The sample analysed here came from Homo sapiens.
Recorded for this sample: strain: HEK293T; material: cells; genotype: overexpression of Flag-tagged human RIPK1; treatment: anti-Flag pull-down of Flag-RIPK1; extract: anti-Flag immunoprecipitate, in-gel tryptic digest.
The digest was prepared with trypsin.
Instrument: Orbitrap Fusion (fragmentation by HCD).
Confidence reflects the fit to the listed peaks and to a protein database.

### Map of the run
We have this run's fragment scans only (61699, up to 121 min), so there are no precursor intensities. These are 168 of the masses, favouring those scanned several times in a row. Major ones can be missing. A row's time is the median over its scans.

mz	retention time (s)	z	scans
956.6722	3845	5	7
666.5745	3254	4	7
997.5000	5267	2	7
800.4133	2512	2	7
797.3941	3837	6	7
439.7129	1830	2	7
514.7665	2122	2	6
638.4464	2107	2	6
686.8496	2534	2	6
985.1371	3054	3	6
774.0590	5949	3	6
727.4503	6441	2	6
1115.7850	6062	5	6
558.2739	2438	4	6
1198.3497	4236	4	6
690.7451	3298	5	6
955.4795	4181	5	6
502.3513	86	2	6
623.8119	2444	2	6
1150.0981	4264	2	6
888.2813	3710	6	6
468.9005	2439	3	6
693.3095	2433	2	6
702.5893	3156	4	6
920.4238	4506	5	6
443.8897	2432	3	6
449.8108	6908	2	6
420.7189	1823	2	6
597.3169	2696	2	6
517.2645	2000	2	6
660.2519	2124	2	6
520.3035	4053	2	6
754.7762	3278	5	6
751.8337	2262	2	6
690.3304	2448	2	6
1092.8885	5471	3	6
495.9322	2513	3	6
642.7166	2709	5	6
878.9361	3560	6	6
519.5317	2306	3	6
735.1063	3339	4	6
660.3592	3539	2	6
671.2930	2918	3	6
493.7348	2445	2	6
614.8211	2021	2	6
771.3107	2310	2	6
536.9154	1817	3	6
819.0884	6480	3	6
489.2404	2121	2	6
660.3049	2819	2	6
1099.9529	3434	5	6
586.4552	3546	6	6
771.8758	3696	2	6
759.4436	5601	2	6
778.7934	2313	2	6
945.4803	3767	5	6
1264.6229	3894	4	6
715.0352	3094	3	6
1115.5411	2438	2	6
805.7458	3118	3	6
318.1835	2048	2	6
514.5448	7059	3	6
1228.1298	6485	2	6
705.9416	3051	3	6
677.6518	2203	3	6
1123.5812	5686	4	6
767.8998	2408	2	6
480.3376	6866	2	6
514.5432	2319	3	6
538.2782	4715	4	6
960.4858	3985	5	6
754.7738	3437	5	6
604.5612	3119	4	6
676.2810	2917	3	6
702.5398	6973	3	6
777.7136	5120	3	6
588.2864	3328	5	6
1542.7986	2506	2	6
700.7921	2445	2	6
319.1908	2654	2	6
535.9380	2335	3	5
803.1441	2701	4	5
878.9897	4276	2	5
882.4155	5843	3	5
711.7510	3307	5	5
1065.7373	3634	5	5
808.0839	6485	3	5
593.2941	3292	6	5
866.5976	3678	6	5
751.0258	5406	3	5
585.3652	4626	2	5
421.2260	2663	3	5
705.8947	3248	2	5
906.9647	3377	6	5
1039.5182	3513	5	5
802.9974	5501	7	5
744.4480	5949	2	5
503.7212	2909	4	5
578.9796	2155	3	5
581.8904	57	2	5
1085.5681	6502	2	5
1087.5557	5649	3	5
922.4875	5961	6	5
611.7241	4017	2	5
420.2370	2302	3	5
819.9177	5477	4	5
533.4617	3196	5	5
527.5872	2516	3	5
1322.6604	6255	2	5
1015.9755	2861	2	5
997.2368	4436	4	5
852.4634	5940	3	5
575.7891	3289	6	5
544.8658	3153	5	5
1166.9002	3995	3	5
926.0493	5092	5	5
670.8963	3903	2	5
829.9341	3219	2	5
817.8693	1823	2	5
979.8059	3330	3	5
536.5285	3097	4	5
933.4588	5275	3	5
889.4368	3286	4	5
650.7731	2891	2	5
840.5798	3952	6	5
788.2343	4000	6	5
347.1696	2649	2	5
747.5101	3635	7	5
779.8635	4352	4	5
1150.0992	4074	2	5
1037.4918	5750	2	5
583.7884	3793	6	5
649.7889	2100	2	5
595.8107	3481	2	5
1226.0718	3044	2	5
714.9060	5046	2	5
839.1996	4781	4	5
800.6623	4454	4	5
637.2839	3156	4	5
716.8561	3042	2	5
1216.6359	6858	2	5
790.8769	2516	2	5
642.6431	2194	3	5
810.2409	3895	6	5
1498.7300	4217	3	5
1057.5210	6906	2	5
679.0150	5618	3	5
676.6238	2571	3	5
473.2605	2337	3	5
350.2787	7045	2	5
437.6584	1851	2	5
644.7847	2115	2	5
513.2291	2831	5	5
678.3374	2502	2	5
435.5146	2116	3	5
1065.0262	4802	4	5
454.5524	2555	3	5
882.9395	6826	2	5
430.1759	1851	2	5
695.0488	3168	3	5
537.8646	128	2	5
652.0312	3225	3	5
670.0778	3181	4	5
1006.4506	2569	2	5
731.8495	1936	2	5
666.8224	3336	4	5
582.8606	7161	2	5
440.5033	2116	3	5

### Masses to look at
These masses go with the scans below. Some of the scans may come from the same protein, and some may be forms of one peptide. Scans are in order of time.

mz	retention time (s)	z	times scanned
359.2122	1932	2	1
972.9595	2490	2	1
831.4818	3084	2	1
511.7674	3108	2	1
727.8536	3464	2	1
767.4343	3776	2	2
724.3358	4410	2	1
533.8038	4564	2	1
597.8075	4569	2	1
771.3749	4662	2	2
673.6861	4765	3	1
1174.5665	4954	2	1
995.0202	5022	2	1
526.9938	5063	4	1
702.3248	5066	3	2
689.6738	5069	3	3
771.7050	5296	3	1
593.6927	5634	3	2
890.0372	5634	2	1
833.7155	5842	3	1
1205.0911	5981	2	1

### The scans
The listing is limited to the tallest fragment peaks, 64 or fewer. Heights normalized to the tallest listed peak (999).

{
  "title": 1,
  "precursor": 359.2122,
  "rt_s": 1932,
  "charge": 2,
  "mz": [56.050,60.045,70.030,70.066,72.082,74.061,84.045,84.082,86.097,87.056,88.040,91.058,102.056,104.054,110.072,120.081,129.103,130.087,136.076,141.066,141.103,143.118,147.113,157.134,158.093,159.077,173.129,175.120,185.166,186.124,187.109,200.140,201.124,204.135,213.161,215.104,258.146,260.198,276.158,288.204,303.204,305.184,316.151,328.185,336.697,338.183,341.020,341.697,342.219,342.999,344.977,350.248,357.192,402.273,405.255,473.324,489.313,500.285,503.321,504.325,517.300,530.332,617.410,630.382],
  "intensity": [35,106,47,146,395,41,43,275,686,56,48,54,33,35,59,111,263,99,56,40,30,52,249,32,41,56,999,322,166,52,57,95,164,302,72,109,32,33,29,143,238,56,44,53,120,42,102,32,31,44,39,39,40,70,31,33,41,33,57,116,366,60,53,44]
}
Possible identities:
  SLDVVGK 0.99
Peak assignments:
60.045 a1
72.082 immonium V
84.082 immonium K-NH3
86.097 immonium L/I
88.040 immonium D
129.103 y1-H2O
130.087 y1-NH3
147.113 y1
173.129 a2
186.124 y2-H2O
187.109 y2-NH3
201.124 b2
204.135 y2
215.104 internal-DV
303.204 y3
316.151 b3
402.273 y4
517.300 y5
630.382 y6

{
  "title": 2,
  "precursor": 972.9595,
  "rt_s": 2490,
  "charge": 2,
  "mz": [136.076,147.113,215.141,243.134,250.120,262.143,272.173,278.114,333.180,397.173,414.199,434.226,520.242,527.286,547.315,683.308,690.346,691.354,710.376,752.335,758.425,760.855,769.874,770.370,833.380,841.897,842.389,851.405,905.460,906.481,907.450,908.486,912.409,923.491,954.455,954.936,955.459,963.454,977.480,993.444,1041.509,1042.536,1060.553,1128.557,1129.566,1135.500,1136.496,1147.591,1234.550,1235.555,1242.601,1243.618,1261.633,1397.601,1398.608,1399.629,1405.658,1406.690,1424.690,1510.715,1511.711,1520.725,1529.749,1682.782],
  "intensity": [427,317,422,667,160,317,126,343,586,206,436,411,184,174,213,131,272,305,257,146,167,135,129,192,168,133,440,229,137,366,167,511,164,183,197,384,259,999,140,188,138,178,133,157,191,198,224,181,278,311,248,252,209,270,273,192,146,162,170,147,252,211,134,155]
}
Possible identities: not identified

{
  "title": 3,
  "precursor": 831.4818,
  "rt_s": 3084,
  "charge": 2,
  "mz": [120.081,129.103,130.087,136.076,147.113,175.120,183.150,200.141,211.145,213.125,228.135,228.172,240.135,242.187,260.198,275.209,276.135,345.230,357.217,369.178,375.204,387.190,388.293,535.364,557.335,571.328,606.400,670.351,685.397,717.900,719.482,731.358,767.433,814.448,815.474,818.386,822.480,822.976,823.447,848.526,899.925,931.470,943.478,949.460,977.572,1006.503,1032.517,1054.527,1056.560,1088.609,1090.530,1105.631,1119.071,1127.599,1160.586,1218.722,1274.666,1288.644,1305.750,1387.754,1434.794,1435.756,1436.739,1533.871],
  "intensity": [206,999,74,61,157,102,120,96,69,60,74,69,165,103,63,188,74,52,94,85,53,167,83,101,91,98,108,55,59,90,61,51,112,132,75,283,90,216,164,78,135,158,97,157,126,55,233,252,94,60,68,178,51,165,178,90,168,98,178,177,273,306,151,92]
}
Possible identities:
  KVESLQEEIAFLKK 0.99
Peak assignments:
120.081 immonium F
129.103 y1-H2O
130.087 y1-NH3
147.113 y1
211.145 b2-NH3
228.172 b2
242.187 internal-LK
275.209 y2
357.217 b3
388.293 y3
535.364 y4
557.335 b5
606.400 y5
685.397 b6
717.900 y12²⁺
719.482 y6
767.433 y13²⁺
822.480 p-H2O²⁺
822.976 p-NH3²⁺
848.526 y7
943.478 b8
977.572 y8
1056.560 b9
1088.609 y9-NH3
1105.631 y9
1127.599 b10
1218.722 y10
1274.666 b11
1305.750 y11
1387.754 b12
1434.794 y12
1533.871 y13
Likely co-fragmented peptide: QVFQQTISC(cam)PEGLR, 2+, precursor 831.92. Ions: y1 175.120, b2 228.135, b3 375.204, y6 731.358, y7 818.386, y8 931.470, y9 1032.517, y10 1160.586, y11 1288.644

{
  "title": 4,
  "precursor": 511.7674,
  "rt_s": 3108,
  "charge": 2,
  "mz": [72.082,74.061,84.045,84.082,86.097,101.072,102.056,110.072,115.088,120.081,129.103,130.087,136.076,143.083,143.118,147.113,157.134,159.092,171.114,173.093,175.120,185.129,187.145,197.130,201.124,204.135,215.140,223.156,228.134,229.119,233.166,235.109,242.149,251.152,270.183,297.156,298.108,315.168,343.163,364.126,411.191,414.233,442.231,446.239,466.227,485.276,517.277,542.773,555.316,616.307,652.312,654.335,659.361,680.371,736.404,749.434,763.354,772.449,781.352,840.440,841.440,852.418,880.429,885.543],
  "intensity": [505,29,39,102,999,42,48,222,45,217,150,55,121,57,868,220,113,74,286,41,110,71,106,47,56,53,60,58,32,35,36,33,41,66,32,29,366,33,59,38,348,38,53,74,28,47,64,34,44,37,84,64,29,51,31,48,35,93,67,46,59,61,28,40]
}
Possible identities:
  AVGDGIVLC(triox)K 0.90
Peak assignments:
72.082 immonium V
84.082 immonium K-NH3
86.097 immonium L/I
129.103 y1-H2O
130.087 y1-NH3
143.118 a2
147.113 y1
171.114 b2
228.134 b3
270.183 internal-GIV
298.108 y2
315.168 a4
343.163 b4
411.191 y3
680.371 y6
852.418 y8

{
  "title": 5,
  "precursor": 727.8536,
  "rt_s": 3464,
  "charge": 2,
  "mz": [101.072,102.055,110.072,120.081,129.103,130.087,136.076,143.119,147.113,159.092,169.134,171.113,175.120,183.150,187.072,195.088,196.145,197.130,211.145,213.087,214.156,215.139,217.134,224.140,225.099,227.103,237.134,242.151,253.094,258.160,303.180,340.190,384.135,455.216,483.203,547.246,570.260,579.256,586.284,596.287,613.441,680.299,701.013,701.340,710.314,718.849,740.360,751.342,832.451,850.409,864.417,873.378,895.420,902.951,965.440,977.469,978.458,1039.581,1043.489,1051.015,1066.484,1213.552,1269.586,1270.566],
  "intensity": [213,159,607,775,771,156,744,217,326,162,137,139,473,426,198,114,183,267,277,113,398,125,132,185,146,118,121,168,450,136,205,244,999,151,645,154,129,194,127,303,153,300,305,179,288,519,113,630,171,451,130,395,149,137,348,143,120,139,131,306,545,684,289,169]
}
Possible identities:
  QLFTDVATGEMSR 0.99
Peak assignments:
101.072 a1
102.055 immonium E
120.081 immonium F
175.120 y1
214.156 a2
224.140 b2-H2O
242.151 b2
579.256 y5
680.299 y6
718.849 p-H2O²⁺
751.342 y7
850.409 y8
965.440 y9
1066.484 y10
1213.552 y11

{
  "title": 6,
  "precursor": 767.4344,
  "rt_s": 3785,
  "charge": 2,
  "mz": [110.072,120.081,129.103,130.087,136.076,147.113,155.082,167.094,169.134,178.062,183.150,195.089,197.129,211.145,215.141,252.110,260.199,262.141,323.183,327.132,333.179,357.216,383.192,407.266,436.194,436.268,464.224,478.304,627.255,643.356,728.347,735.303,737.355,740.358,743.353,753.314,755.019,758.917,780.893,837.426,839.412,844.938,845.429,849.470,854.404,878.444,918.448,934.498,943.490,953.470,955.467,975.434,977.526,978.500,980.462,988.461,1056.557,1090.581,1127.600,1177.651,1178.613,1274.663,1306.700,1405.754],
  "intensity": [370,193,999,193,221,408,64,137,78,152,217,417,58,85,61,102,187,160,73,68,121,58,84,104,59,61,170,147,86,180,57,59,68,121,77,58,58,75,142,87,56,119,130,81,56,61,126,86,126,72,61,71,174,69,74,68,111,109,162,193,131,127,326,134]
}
Against scan 3, the neutral mass is about 128.09 Da lighter. Recurring here: scan 3's b3, b8, b9, b10, b11 and y1. Moved by the same mass: that scan's y3 to 260.199 (y2 here), y4 to 407.266 (y3 here), y5 to 478.304 (y4 here), y8 to 849.470 (y7 here), y9 to 977.526 (y8 here).
Possible identities:
  KVESLQEEIAFLK 0.99
Peak assignments:
120.081 immonium F
129.103 y1-H2O
130.087 y1-NH3
147.113 y1
211.145 b2-NH3
260.199 y2
357.216 b3
407.266 y3
478.304 y4
758.917 p-NH3²⁺
849.470 y7
943.490 b8
977.526 y8
1056.557 b9
1127.600 b10
1177.651 y10
1274.663 b11
1306.700 y11
1405.754 y12

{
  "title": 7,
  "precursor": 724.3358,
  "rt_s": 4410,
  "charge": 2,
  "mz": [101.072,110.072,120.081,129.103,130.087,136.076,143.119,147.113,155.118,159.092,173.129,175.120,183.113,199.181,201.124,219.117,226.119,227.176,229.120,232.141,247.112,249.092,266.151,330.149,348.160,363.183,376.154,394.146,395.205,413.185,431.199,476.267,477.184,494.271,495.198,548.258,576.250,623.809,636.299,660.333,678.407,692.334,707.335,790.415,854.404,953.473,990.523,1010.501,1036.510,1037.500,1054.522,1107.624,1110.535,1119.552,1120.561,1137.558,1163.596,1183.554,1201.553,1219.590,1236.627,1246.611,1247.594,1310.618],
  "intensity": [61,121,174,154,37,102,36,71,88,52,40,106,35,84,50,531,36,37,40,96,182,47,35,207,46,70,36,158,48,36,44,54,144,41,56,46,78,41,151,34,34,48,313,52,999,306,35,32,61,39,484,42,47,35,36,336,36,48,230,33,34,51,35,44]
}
Possible identities:
  M(ox)VM(ox)TVFAC(cam)LMGR 0.99
Peak assignments:
120.081 immonium F
173.129 internal-TV-CO
175.120 y1
183.113 b2-CH4SO
201.124 internal-TV
219.117 a2
232.141 y2
247.112 b2
249.092 internal-M(ox)T
330.149 b3-CH4SO
348.160 internal-VM(ox)T
363.183 y3
394.146 b3
431.199 b4-CH4SO
476.267 y4
477.184 b4-H2O
495.198 b4
576.250 b5-H2O
636.299 y5
692.334 p-CH4SO²⁺
707.335 y6
854.404 y7
953.473 y8
1036.510 y9-H2O
1037.500 y9-NH3
1054.522 y9
1137.558 y10-CH4SO
1183.554 y10-H2O
1201.553 y10
1236.627 y11-CH4SO

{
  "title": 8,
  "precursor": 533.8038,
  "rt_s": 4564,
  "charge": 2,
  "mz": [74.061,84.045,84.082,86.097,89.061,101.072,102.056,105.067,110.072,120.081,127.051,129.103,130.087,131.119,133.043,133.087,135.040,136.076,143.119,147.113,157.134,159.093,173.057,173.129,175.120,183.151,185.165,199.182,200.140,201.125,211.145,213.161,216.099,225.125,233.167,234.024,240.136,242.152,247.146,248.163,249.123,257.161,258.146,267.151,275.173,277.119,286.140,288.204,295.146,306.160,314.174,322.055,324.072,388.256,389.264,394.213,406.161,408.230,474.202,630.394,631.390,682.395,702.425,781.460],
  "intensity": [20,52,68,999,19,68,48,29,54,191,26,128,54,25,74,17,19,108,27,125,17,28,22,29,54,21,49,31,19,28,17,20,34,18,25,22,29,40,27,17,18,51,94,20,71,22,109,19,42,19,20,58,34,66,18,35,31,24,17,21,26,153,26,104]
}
Possible identities:
  GDIVFFLQK 0.99
Peak assignments:
84.045 immonium Q-NH3
84.082 immonium K-NH3
86.097 immonium L/I
101.072 immonium Q
120.081 immonium F
129.103 y1-H2O
130.087 y1-NH3
147.113 y1
173.057 b2
185.165 internal-IV-CO
213.161 internal-IV
242.152 internal-LQ
247.146 internal-VF
257.161 y2-H2O
258.146 a3
267.151 internal-FF-CO
275.173 y2
286.140 b3
295.146 internal-FF
388.256 y3
394.213 internal-VFF
408.230 internal-FFL
682.395 y5
781.460 y6

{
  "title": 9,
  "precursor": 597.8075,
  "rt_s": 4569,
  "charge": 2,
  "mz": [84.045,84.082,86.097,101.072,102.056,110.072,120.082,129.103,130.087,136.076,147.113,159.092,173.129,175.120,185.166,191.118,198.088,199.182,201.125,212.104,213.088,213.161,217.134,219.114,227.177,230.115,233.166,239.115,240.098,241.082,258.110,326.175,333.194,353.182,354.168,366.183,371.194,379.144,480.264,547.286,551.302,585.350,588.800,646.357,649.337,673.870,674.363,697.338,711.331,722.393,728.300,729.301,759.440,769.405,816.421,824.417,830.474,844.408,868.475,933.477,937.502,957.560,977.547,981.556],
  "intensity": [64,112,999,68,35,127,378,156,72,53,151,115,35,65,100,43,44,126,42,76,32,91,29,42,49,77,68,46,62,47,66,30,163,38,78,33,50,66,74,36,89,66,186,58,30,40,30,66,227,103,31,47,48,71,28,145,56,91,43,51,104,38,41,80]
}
Possible identities:
  QELLC(cam)AFWK 0.99
Peak assignments:
84.045 immonium E-H2O
84.082 immonium K-NH3
86.097 immonium L/I
101.072 a1
102.056 immonium E
120.082 immonium F
129.103 y1-H2O
130.087 y1-NH3
147.113 y1
159.092 immonium W
191.118 internal-AF-CO
199.182 internal-LL-CO
219.114 internal-AF
227.177 internal-LL
230.115 a2
240.098 b2-H2O
241.082 b2-NH3
258.110 b2
333.194 y2
353.182 b3-H2O
354.168 b3-NH3
371.194 b3
379.144 internal-C(cam)AF
480.264 y3
551.302 y4
588.800 p-H2O²⁺
697.338 b6-H2O
711.331 y5
824.417 y6
844.408 b7-H2O
937.502 y7

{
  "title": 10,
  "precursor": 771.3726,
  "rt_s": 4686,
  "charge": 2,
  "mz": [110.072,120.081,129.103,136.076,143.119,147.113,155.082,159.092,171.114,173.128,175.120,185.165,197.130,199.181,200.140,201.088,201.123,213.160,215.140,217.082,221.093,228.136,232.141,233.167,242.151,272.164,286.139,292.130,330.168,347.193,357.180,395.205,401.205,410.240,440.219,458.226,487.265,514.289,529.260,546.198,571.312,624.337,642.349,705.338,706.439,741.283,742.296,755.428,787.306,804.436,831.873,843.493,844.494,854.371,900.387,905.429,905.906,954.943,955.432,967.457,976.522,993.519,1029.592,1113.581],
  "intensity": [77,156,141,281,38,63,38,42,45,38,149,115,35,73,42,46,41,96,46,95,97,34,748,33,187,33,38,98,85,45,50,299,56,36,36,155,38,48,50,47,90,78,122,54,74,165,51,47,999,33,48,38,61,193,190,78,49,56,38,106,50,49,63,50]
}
Possible identities:
  TDIQIALPSGC(triox)YGR 0.90
Peak assignments:
136.076 immonium Y
175.120 y1
217.082 b2
221.093 internal-YG
232.141 y2
242.151 internal-IQ
330.168 b3
357.180 internal-DIQ
395.205 y3
440.219 b4-H2O
458.226 b4
546.198 y4
571.312 b5
624.337 b6-H2O
642.349 b6
755.428 b7
787.306 y7
900.387 y8

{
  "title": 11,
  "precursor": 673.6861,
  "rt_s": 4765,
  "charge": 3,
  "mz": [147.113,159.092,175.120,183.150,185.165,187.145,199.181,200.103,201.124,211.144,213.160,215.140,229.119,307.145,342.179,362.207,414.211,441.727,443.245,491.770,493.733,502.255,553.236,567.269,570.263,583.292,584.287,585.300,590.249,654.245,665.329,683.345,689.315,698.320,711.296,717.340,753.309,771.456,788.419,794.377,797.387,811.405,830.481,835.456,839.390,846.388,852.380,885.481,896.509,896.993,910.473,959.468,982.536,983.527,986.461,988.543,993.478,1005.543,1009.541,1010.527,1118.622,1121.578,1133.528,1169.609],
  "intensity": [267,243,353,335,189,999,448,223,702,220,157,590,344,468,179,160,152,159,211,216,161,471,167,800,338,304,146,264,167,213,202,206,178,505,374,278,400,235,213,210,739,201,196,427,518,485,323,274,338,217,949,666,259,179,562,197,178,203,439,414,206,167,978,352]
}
Possible identities:
  VNQNNLQAQVIVDYLC(cam)K 0.99
Peak assignments:
147.113 y1
307.145 y2
342.179 b3
553.236 b5-NH3
570.263 b5
583.292 y4
683.345 b6
698.320 y5
794.377 b7-NH3
797.387 y6
811.405 b7
910.473 y7
993.478 b9-NH3
1009.541 y8
Likely co-fragmented peptide: TIFFKDDGNYK, 2+, precursor 674.33. Ions: b2 215.140, b3 362.207, y6 711.296, y7 839.390, y8 986.461, y9 1133.528

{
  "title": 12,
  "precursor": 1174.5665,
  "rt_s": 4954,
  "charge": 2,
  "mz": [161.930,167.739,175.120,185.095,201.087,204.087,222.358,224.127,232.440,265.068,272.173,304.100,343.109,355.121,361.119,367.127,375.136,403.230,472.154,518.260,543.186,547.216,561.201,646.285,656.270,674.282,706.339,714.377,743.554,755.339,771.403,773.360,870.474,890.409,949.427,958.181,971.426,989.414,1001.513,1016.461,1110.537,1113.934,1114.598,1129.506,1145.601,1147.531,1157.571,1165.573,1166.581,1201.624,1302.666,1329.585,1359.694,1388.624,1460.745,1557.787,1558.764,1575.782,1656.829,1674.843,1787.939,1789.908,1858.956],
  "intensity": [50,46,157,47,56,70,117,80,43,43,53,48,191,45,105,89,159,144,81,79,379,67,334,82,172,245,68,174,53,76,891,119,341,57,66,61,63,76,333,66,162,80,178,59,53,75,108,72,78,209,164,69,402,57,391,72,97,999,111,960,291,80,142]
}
Possible identities:
  E(me)GC(cam)EAIVDTGTSLMVGPVDEVR 0.90
Peak assignments:
175.120 y1
201.087 b2
343.109 b3-H2O
361.119 b3
403.230 y3
472.154 b4-H2O
518.260 y4
543.186 b5-H2O
561.201 b5
646.285 a6
656.270 b6-H2O
674.282 b6
714.377 y6
755.339 b7-H2O
771.403 y7
773.360 b7
870.474 y8
971.426 b9-H2O
989.414 b9
1001.513 y9
1114.598 y10
1165.573 p-H2O²⁺
1201.624 y11
1302.666 y12
1329.585 b13-H2O
1359.694 y13
1460.745 y14
1557.787 y15-H2O
1558.764 y15-NH3
1575.782 y15
1656.829 y16-H2O
1674.843 y16
1787.939 y17
1858.956 y18

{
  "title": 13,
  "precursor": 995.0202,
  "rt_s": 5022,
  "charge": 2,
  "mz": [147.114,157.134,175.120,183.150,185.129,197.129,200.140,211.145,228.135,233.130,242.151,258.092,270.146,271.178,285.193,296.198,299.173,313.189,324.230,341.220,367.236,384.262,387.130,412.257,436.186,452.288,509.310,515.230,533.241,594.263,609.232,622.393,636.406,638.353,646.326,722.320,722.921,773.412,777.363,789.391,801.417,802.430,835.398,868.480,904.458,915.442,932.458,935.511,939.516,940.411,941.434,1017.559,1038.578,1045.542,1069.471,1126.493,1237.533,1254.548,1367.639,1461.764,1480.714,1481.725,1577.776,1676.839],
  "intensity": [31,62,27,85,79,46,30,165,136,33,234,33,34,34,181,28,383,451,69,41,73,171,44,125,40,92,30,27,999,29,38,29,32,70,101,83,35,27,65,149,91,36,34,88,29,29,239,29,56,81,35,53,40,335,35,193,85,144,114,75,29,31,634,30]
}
Possible identities:
  AIGAVPLIQGEYMIPC(cam)EK 0.99
Peak assignments:
147.114 y1
157.134 a2
183.150 internal-PL-CO
185.129 b2
197.129 internal-VP
211.145 internal-PL
228.135 internal-GAV
242.151 b3
258.092 internal-PC(cam)
285.193 a4
299.173 internal-IQG
313.189 b4
324.230 internal-PLI
341.220 internal-IGAV
384.262 a5
412.257 b5
436.186 y3
452.288 internal-PLIQ
509.310 b6
515.230 y4-H2O
533.241 y4
622.393 b7
638.353 internal-PLIQGE
646.326 y5
777.363 y6
789.391 y13²⁺
1069.471 y8
1126.493 y9
1237.533 y10-NH3
1254.548 y10
1367.639 y11
1480.714 y12
1481.725 y12+i
1577.776 y13
1676.839 y14

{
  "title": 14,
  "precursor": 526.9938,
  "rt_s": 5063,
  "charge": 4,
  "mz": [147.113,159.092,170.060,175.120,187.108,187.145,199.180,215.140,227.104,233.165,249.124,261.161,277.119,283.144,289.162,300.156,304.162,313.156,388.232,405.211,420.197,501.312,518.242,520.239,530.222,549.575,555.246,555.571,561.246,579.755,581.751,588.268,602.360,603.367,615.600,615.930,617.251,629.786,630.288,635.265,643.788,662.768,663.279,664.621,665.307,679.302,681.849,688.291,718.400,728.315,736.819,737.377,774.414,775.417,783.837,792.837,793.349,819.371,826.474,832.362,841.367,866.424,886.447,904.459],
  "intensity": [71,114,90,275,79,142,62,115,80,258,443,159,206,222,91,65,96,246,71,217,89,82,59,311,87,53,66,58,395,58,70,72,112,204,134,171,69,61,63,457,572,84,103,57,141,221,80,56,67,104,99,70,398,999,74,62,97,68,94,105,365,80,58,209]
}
Possible identities:
  IFYPEIEEVQALDDTER with a calcium ion in place of two protons (+37.947 Da) (unlocalised) 0.90
Peak assignments:
175.120 y1
233.165 a2
261.161 b2
300.156 internal-ALD
304.162 y2
405.211 y3
520.239 y4
617.251 y5-H2O
635.265 y5
662.768 y11-H2O²⁺
728.315 y12²⁺
783.837 y13-H2O²⁺
792.837 y13²⁺
832.362 y14-H2O²⁺
841.367 y14²⁺

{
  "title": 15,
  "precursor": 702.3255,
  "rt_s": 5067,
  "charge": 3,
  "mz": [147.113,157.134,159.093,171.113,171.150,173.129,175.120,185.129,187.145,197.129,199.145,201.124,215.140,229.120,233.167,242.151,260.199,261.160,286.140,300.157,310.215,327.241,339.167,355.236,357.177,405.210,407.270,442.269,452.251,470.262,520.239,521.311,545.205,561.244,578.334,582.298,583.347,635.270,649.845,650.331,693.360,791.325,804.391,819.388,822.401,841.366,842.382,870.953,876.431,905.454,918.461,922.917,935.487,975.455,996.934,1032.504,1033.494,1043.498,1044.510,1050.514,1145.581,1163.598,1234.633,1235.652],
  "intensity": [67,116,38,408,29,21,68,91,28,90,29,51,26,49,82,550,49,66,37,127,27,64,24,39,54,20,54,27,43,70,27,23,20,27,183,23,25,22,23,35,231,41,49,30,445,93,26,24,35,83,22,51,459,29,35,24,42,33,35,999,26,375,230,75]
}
Possible identities:
  IFYPEIEEVQALDDTER + a potassium ion in place of a proton (+37.956 Da) (site open) 0.40
  something else 0.60
Peak assignments:
175.120 y1
233.167 a2
261.160 b2
405.210 y3
520.239 y4
635.270 y5
650.331 b5
819.388 y7
841.366 y14²⁺
922.917 y15²⁺

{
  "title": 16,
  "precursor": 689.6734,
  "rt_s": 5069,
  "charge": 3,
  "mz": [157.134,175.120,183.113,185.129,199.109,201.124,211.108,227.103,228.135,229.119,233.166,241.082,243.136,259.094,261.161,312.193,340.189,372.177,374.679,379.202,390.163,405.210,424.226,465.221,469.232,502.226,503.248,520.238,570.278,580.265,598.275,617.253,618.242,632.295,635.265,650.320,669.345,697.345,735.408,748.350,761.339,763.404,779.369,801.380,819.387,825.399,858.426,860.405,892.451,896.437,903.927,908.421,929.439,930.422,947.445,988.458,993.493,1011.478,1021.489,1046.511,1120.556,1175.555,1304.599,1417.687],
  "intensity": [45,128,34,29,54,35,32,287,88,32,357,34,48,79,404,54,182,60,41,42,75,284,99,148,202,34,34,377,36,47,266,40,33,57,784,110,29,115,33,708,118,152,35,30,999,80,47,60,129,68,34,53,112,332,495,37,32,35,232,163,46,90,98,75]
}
Against scan 14, this peptide measures about 37.95 Da lighter. Shared peaks include that scan's b2, y1, y3, y4 and y5.
Possible identities:
  IFYPEIEEVQALDDTER 0.99
Peak assignments:
157.134 internal-AL-CO
175.120 y1
185.129 internal-AL
199.109 internal-PE-CO
201.124 internal-EV-CO
211.108 internal-EV-H2O
227.103 internal-PE
228.135 internal-VQ
229.119 internal-EV
233.166 a2
241.082 internal-EE-H2O
243.136 internal-EI
259.094 internal-EE
261.161 b2
340.189 internal-PEI
372.177 internal-EIE
374.679 y6²⁺
405.210 y3
424.226 b3
465.221 y8-H2O²⁺
469.232 internal-PEIE
502.226 y4-H2O
503.248 internal-YPEI
520.238 y4
598.275 internal-PEIEE
617.253 y5-H2O
618.242 y5-NH3
635.265 y5
650.320 b5
697.345 internal-PEIEEV
735.408 a6
748.350 y6
763.404 b6
801.380 y7-H2O
819.387 y7
892.451 b7
903.927 y15²⁺
929.439 y8-H2O
930.422 y8-NH3
947.445 y8
993.493 a8
1021.489 b8
1046.511 y9
1120.556 b9
1175.555 y10
1304.599 y11
1417.687 y12

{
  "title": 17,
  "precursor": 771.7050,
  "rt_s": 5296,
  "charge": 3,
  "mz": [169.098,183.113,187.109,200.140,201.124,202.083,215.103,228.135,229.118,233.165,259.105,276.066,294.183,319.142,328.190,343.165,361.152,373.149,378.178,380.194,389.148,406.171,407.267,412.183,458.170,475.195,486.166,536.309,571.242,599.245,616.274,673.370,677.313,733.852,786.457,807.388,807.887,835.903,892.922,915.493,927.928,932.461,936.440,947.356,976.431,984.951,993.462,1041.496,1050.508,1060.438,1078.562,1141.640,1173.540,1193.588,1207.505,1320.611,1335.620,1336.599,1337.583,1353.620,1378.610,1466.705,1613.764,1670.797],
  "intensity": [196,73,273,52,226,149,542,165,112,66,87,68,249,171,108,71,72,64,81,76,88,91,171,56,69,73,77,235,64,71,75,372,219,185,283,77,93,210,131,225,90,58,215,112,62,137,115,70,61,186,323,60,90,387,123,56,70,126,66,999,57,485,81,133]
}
Possible identities:
  VDLNSNGFIC(cam)DYELHELFK 0.99
Peak assignments:
187.109 a2
200.140 internal-LN-CO
201.124 internal-DL-CO
202.083 internal-NS
215.103 b2
228.135 internal-LN
229.118 internal-DL
259.105 internal-SNG
276.066 internal-C(cam)D
294.183 y2
319.142 internal-NGF
328.190 b3
343.165 internal-DLN
373.149 internal-NSNG
380.194 internal-ELH
389.148 internal-IC(cam)D
406.171 internal-SNGF
407.267 y3
536.309 y4
673.370 y5
677.313 y10²⁺
733.852 y11²⁺
786.457 y6
807.388 y12²⁺
807.887 y12²⁺+i
835.903 y13²⁺
892.922 y14²⁺
915.493 y7
927.928 y15-NH3²⁺
936.440 y15²⁺
984.951 y16-NH3²⁺
993.462 y16²⁺
1041.496 y17-NH3²⁺
1078.562 y8
1193.588 y9
1335.620 y10-H2O
1336.599 y10-NH3
1353.620 y10
1466.705 y11
1613.764 y12
1670.797 y13

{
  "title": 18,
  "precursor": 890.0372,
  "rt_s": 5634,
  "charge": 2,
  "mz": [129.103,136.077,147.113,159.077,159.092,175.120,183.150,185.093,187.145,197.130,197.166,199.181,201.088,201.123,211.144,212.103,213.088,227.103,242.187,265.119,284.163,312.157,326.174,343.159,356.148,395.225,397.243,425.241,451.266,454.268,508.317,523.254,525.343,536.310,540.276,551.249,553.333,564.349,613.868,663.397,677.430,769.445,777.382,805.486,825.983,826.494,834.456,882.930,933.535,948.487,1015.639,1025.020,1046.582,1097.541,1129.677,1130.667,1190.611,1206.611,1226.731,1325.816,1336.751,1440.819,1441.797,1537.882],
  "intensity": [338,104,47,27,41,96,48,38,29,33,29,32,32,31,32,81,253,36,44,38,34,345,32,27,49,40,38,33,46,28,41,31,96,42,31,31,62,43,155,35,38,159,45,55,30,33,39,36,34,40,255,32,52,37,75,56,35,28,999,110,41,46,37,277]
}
Possible identities:
  KLPDVPNPLQILYIR 0.99
Peak assignments:
136.077 immonium Y
175.120 y1
183.150 internal-LP-CO
185.093 internal-PD-CO
197.130 internal-VP
211.144 internal-LP
212.103 internal-PN
213.088 internal-PD
242.187 b2
312.157 internal-PDV
326.174 internal-LPD
425.241 internal-LPDV
451.266 y3
454.268 b4
508.317 y8²⁺
523.254 internal-PDVPN
525.343 a5
536.310 b5-NH3
553.333 b5
564.349 y4
613.868 y10²⁺
663.397 y11²⁺
677.430 y5
769.445 y13²⁺
805.486 y6
825.983 y14²⁺
1015.639 y8
1129.677 y9
1226.731 y10
1325.816 y11
1440.819 y12
1537.882 y13

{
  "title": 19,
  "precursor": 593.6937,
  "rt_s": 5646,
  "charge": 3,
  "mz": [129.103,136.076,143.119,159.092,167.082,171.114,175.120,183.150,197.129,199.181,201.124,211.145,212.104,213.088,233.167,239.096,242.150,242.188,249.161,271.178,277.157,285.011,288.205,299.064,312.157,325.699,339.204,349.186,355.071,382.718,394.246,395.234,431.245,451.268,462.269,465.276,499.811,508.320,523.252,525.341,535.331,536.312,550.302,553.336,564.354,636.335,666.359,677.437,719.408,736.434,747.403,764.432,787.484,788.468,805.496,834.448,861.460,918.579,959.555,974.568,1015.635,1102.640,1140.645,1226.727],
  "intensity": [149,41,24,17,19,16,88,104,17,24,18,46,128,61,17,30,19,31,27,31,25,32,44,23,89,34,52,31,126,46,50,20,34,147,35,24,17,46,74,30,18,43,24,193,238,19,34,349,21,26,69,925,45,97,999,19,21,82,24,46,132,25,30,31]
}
The same neutral mass as scan 18, at another charge and at about the same time. Shared peaks include that scan's y1, y3, y4, y5, y6, y8, y8²⁺ and y10.
Possible identities:
  KLPDVPNPLQILYIR 0.99
Peak assignments:
136.076 immonium Y
175.120 y1
183.150 internal-LP-CO
197.129 internal-VP
211.145 internal-LP
212.104 internal-PN
213.088 internal-PD
242.150 internal-LQ
242.188 b2
249.161 internal-LY-CO
271.178 y2-NH3
277.157 internal-LY
288.205 y2
312.157 internal-PDV
325.699 b6²⁺
339.204 internal-PLQ
382.718 b7²⁺
431.245 b8²⁺
451.268 y3
499.811 y8-NH3²⁺
508.320 y8²⁺
523.252 internal-PDVPN
525.341 a5
535.331 b5-H2O
536.312 b5-NH3
550.302 internal-PNPLQ
553.336 b5
564.354 y4
677.437 y5
736.434 a7
747.403 b7-NH3
764.432 b7
788.468 y6-NH3
805.496 y6
918.579 y7
974.568 b9
1015.635 y8
1102.640 b10
1226.727 y10

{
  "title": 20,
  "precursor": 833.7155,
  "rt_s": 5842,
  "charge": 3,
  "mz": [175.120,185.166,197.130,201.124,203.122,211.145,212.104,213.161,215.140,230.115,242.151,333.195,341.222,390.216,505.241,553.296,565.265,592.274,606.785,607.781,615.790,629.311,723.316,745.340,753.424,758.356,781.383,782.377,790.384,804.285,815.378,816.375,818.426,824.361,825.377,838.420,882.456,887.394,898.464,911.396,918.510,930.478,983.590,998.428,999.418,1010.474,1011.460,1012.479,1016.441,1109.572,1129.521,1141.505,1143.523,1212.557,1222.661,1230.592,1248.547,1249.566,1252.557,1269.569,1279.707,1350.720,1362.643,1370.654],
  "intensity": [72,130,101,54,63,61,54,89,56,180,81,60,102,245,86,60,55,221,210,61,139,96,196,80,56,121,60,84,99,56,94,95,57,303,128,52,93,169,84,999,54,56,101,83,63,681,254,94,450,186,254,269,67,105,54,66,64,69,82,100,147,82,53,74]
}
Possible identities:
  VLQC(cam)QEEELTQMVSTMSDGWK 0.99
Peak assignments:
185.166 a2
197.130 internal-LT-H2O
212.104 internal-TQ-H2O
213.161 b2
215.140 internal-LT
230.115 internal-TQ
242.151 internal-LQ
333.195 y2
341.222 b3
390.216 y3
505.241 y4
592.274 y5
629.311 b5
723.316 y6
758.356 b6
824.361 y7
887.394 b7
911.396 y8
998.428 b8-H2O
999.418 b8-NH3
1010.474 y9
1016.441 b8
1129.521 b9
1141.505 y10
1212.557 b10-H2O
1252.557 y11-NH3
1269.569 y11

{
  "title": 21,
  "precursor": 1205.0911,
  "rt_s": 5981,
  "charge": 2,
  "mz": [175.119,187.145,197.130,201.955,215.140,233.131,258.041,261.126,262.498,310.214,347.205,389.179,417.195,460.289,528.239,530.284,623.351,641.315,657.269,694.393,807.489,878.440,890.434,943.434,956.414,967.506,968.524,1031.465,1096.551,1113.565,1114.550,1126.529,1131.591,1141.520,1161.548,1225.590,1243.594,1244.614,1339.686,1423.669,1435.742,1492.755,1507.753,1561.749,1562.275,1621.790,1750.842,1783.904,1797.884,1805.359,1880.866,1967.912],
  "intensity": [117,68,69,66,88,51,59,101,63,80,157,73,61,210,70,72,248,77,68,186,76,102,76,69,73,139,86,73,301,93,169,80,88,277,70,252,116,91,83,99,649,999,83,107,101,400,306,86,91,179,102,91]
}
Possible identities:
  LTLDSEEEGPLEEC(cam)LAYLTAR 0.99
Peak assignments:
175.119 y1
187.145 a2
197.130 b2-H2O
215.140 b2
310.214 b3-H2O
347.205 y3
460.289 y4
530.284 b5
623.351 y5
641.315 b6-H2O
694.393 y6
956.414 b9-H2O
967.506 y8
1096.551 y9
1225.590 y10
1435.742 y12
1492.755 y13
1621.790 y14
1750.842 y15

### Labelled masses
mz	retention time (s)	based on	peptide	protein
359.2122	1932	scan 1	SLDVVGK	PRKAA2 (or a close relative)
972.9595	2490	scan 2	not assigned	-
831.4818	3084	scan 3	KVESLQEEIAFLKK	VIM
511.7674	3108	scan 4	AVGDGIVLC(triox)K	PLS3 (or a close relative)
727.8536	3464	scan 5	QLFTDVATGEMSR	TTC27
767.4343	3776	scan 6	KVESLQEEIAFLK	VIM
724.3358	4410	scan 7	M(ox)VM(ox)TVFAC(cam)LMGR	PLS3
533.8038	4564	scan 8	GDIVFFLQK	PRUNE1
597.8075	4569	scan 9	QELLC(cam)AFWK	ADGRE5
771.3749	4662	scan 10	TDIQIALPSGC(triox)YGR	DUT
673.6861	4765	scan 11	VNQNNLQAQVIVDYLC(cam)K	FASTKD5
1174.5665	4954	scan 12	E(me)GC(cam)EAIVDTGTSLMVGPVDEVR	CTSD
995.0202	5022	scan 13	AIGAVPLIQGEYMIPC(cam)EK	CTSD
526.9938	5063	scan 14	IFYPEIEEVQALDDTER and a calcium ion in place of two protons (+37.947 Da), position not fixed by the fragments	DUT
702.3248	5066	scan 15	IFYPEIEEVQALDDTER and a potassium ion in place of a proton (+37.956 Da), position not fixed by the fragments (only a guess)	DUT, if the peptide is right
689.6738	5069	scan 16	IFYPEIEEVQALDDTER	DUT
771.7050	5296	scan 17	VDLNSNGFIC(cam)DYELHELFK	PLS3
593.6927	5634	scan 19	KLPDVPNPLQILYIR	FLAD1
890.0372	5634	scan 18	KLPDVPNPLQILYIR	FLAD1
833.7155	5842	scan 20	VLQC(cam)QEEELTQMVSTMSDGWK	KCTD5 (or a close relative)
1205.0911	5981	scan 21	LTLDSEEEGPLEEC(cam)LAYLTAR	FLAD1

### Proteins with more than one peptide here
- Scans 3 and 6: 2 peptides of Vimentin (VIM, P08670). These scans cover residues 223-236 of its 466 residues.
- Scans 4, 7 and 17: 3 peptides of Plastin-3 (PLS3, P13797). These scans cover residues 24-42, 159-168 and 614-625 of its 630 residues. 1 of the peptides could also come from a close relative.
- Scans 10, 14 and 16: 2 peptides of Deoxyuridine 5'-triphosphate nucleotidohydrolase, mitochondrial (DUT, P33316). These scans cover residues 156-169 and 225-241 of its 252 residues. Scan 15 may belong here too.
- Scans 12 and 13: 2 peptides of Cathepsin D (CTSD, P07339). These scans cover residues 288-309 and 314-331 of its 412 residues.
- Scans 18, 19 and 21: 2 peptides of FAD synthase (FLAD1, Q8NFF5). These scans cover residues 325-345 and 423-437 of its 587 residues.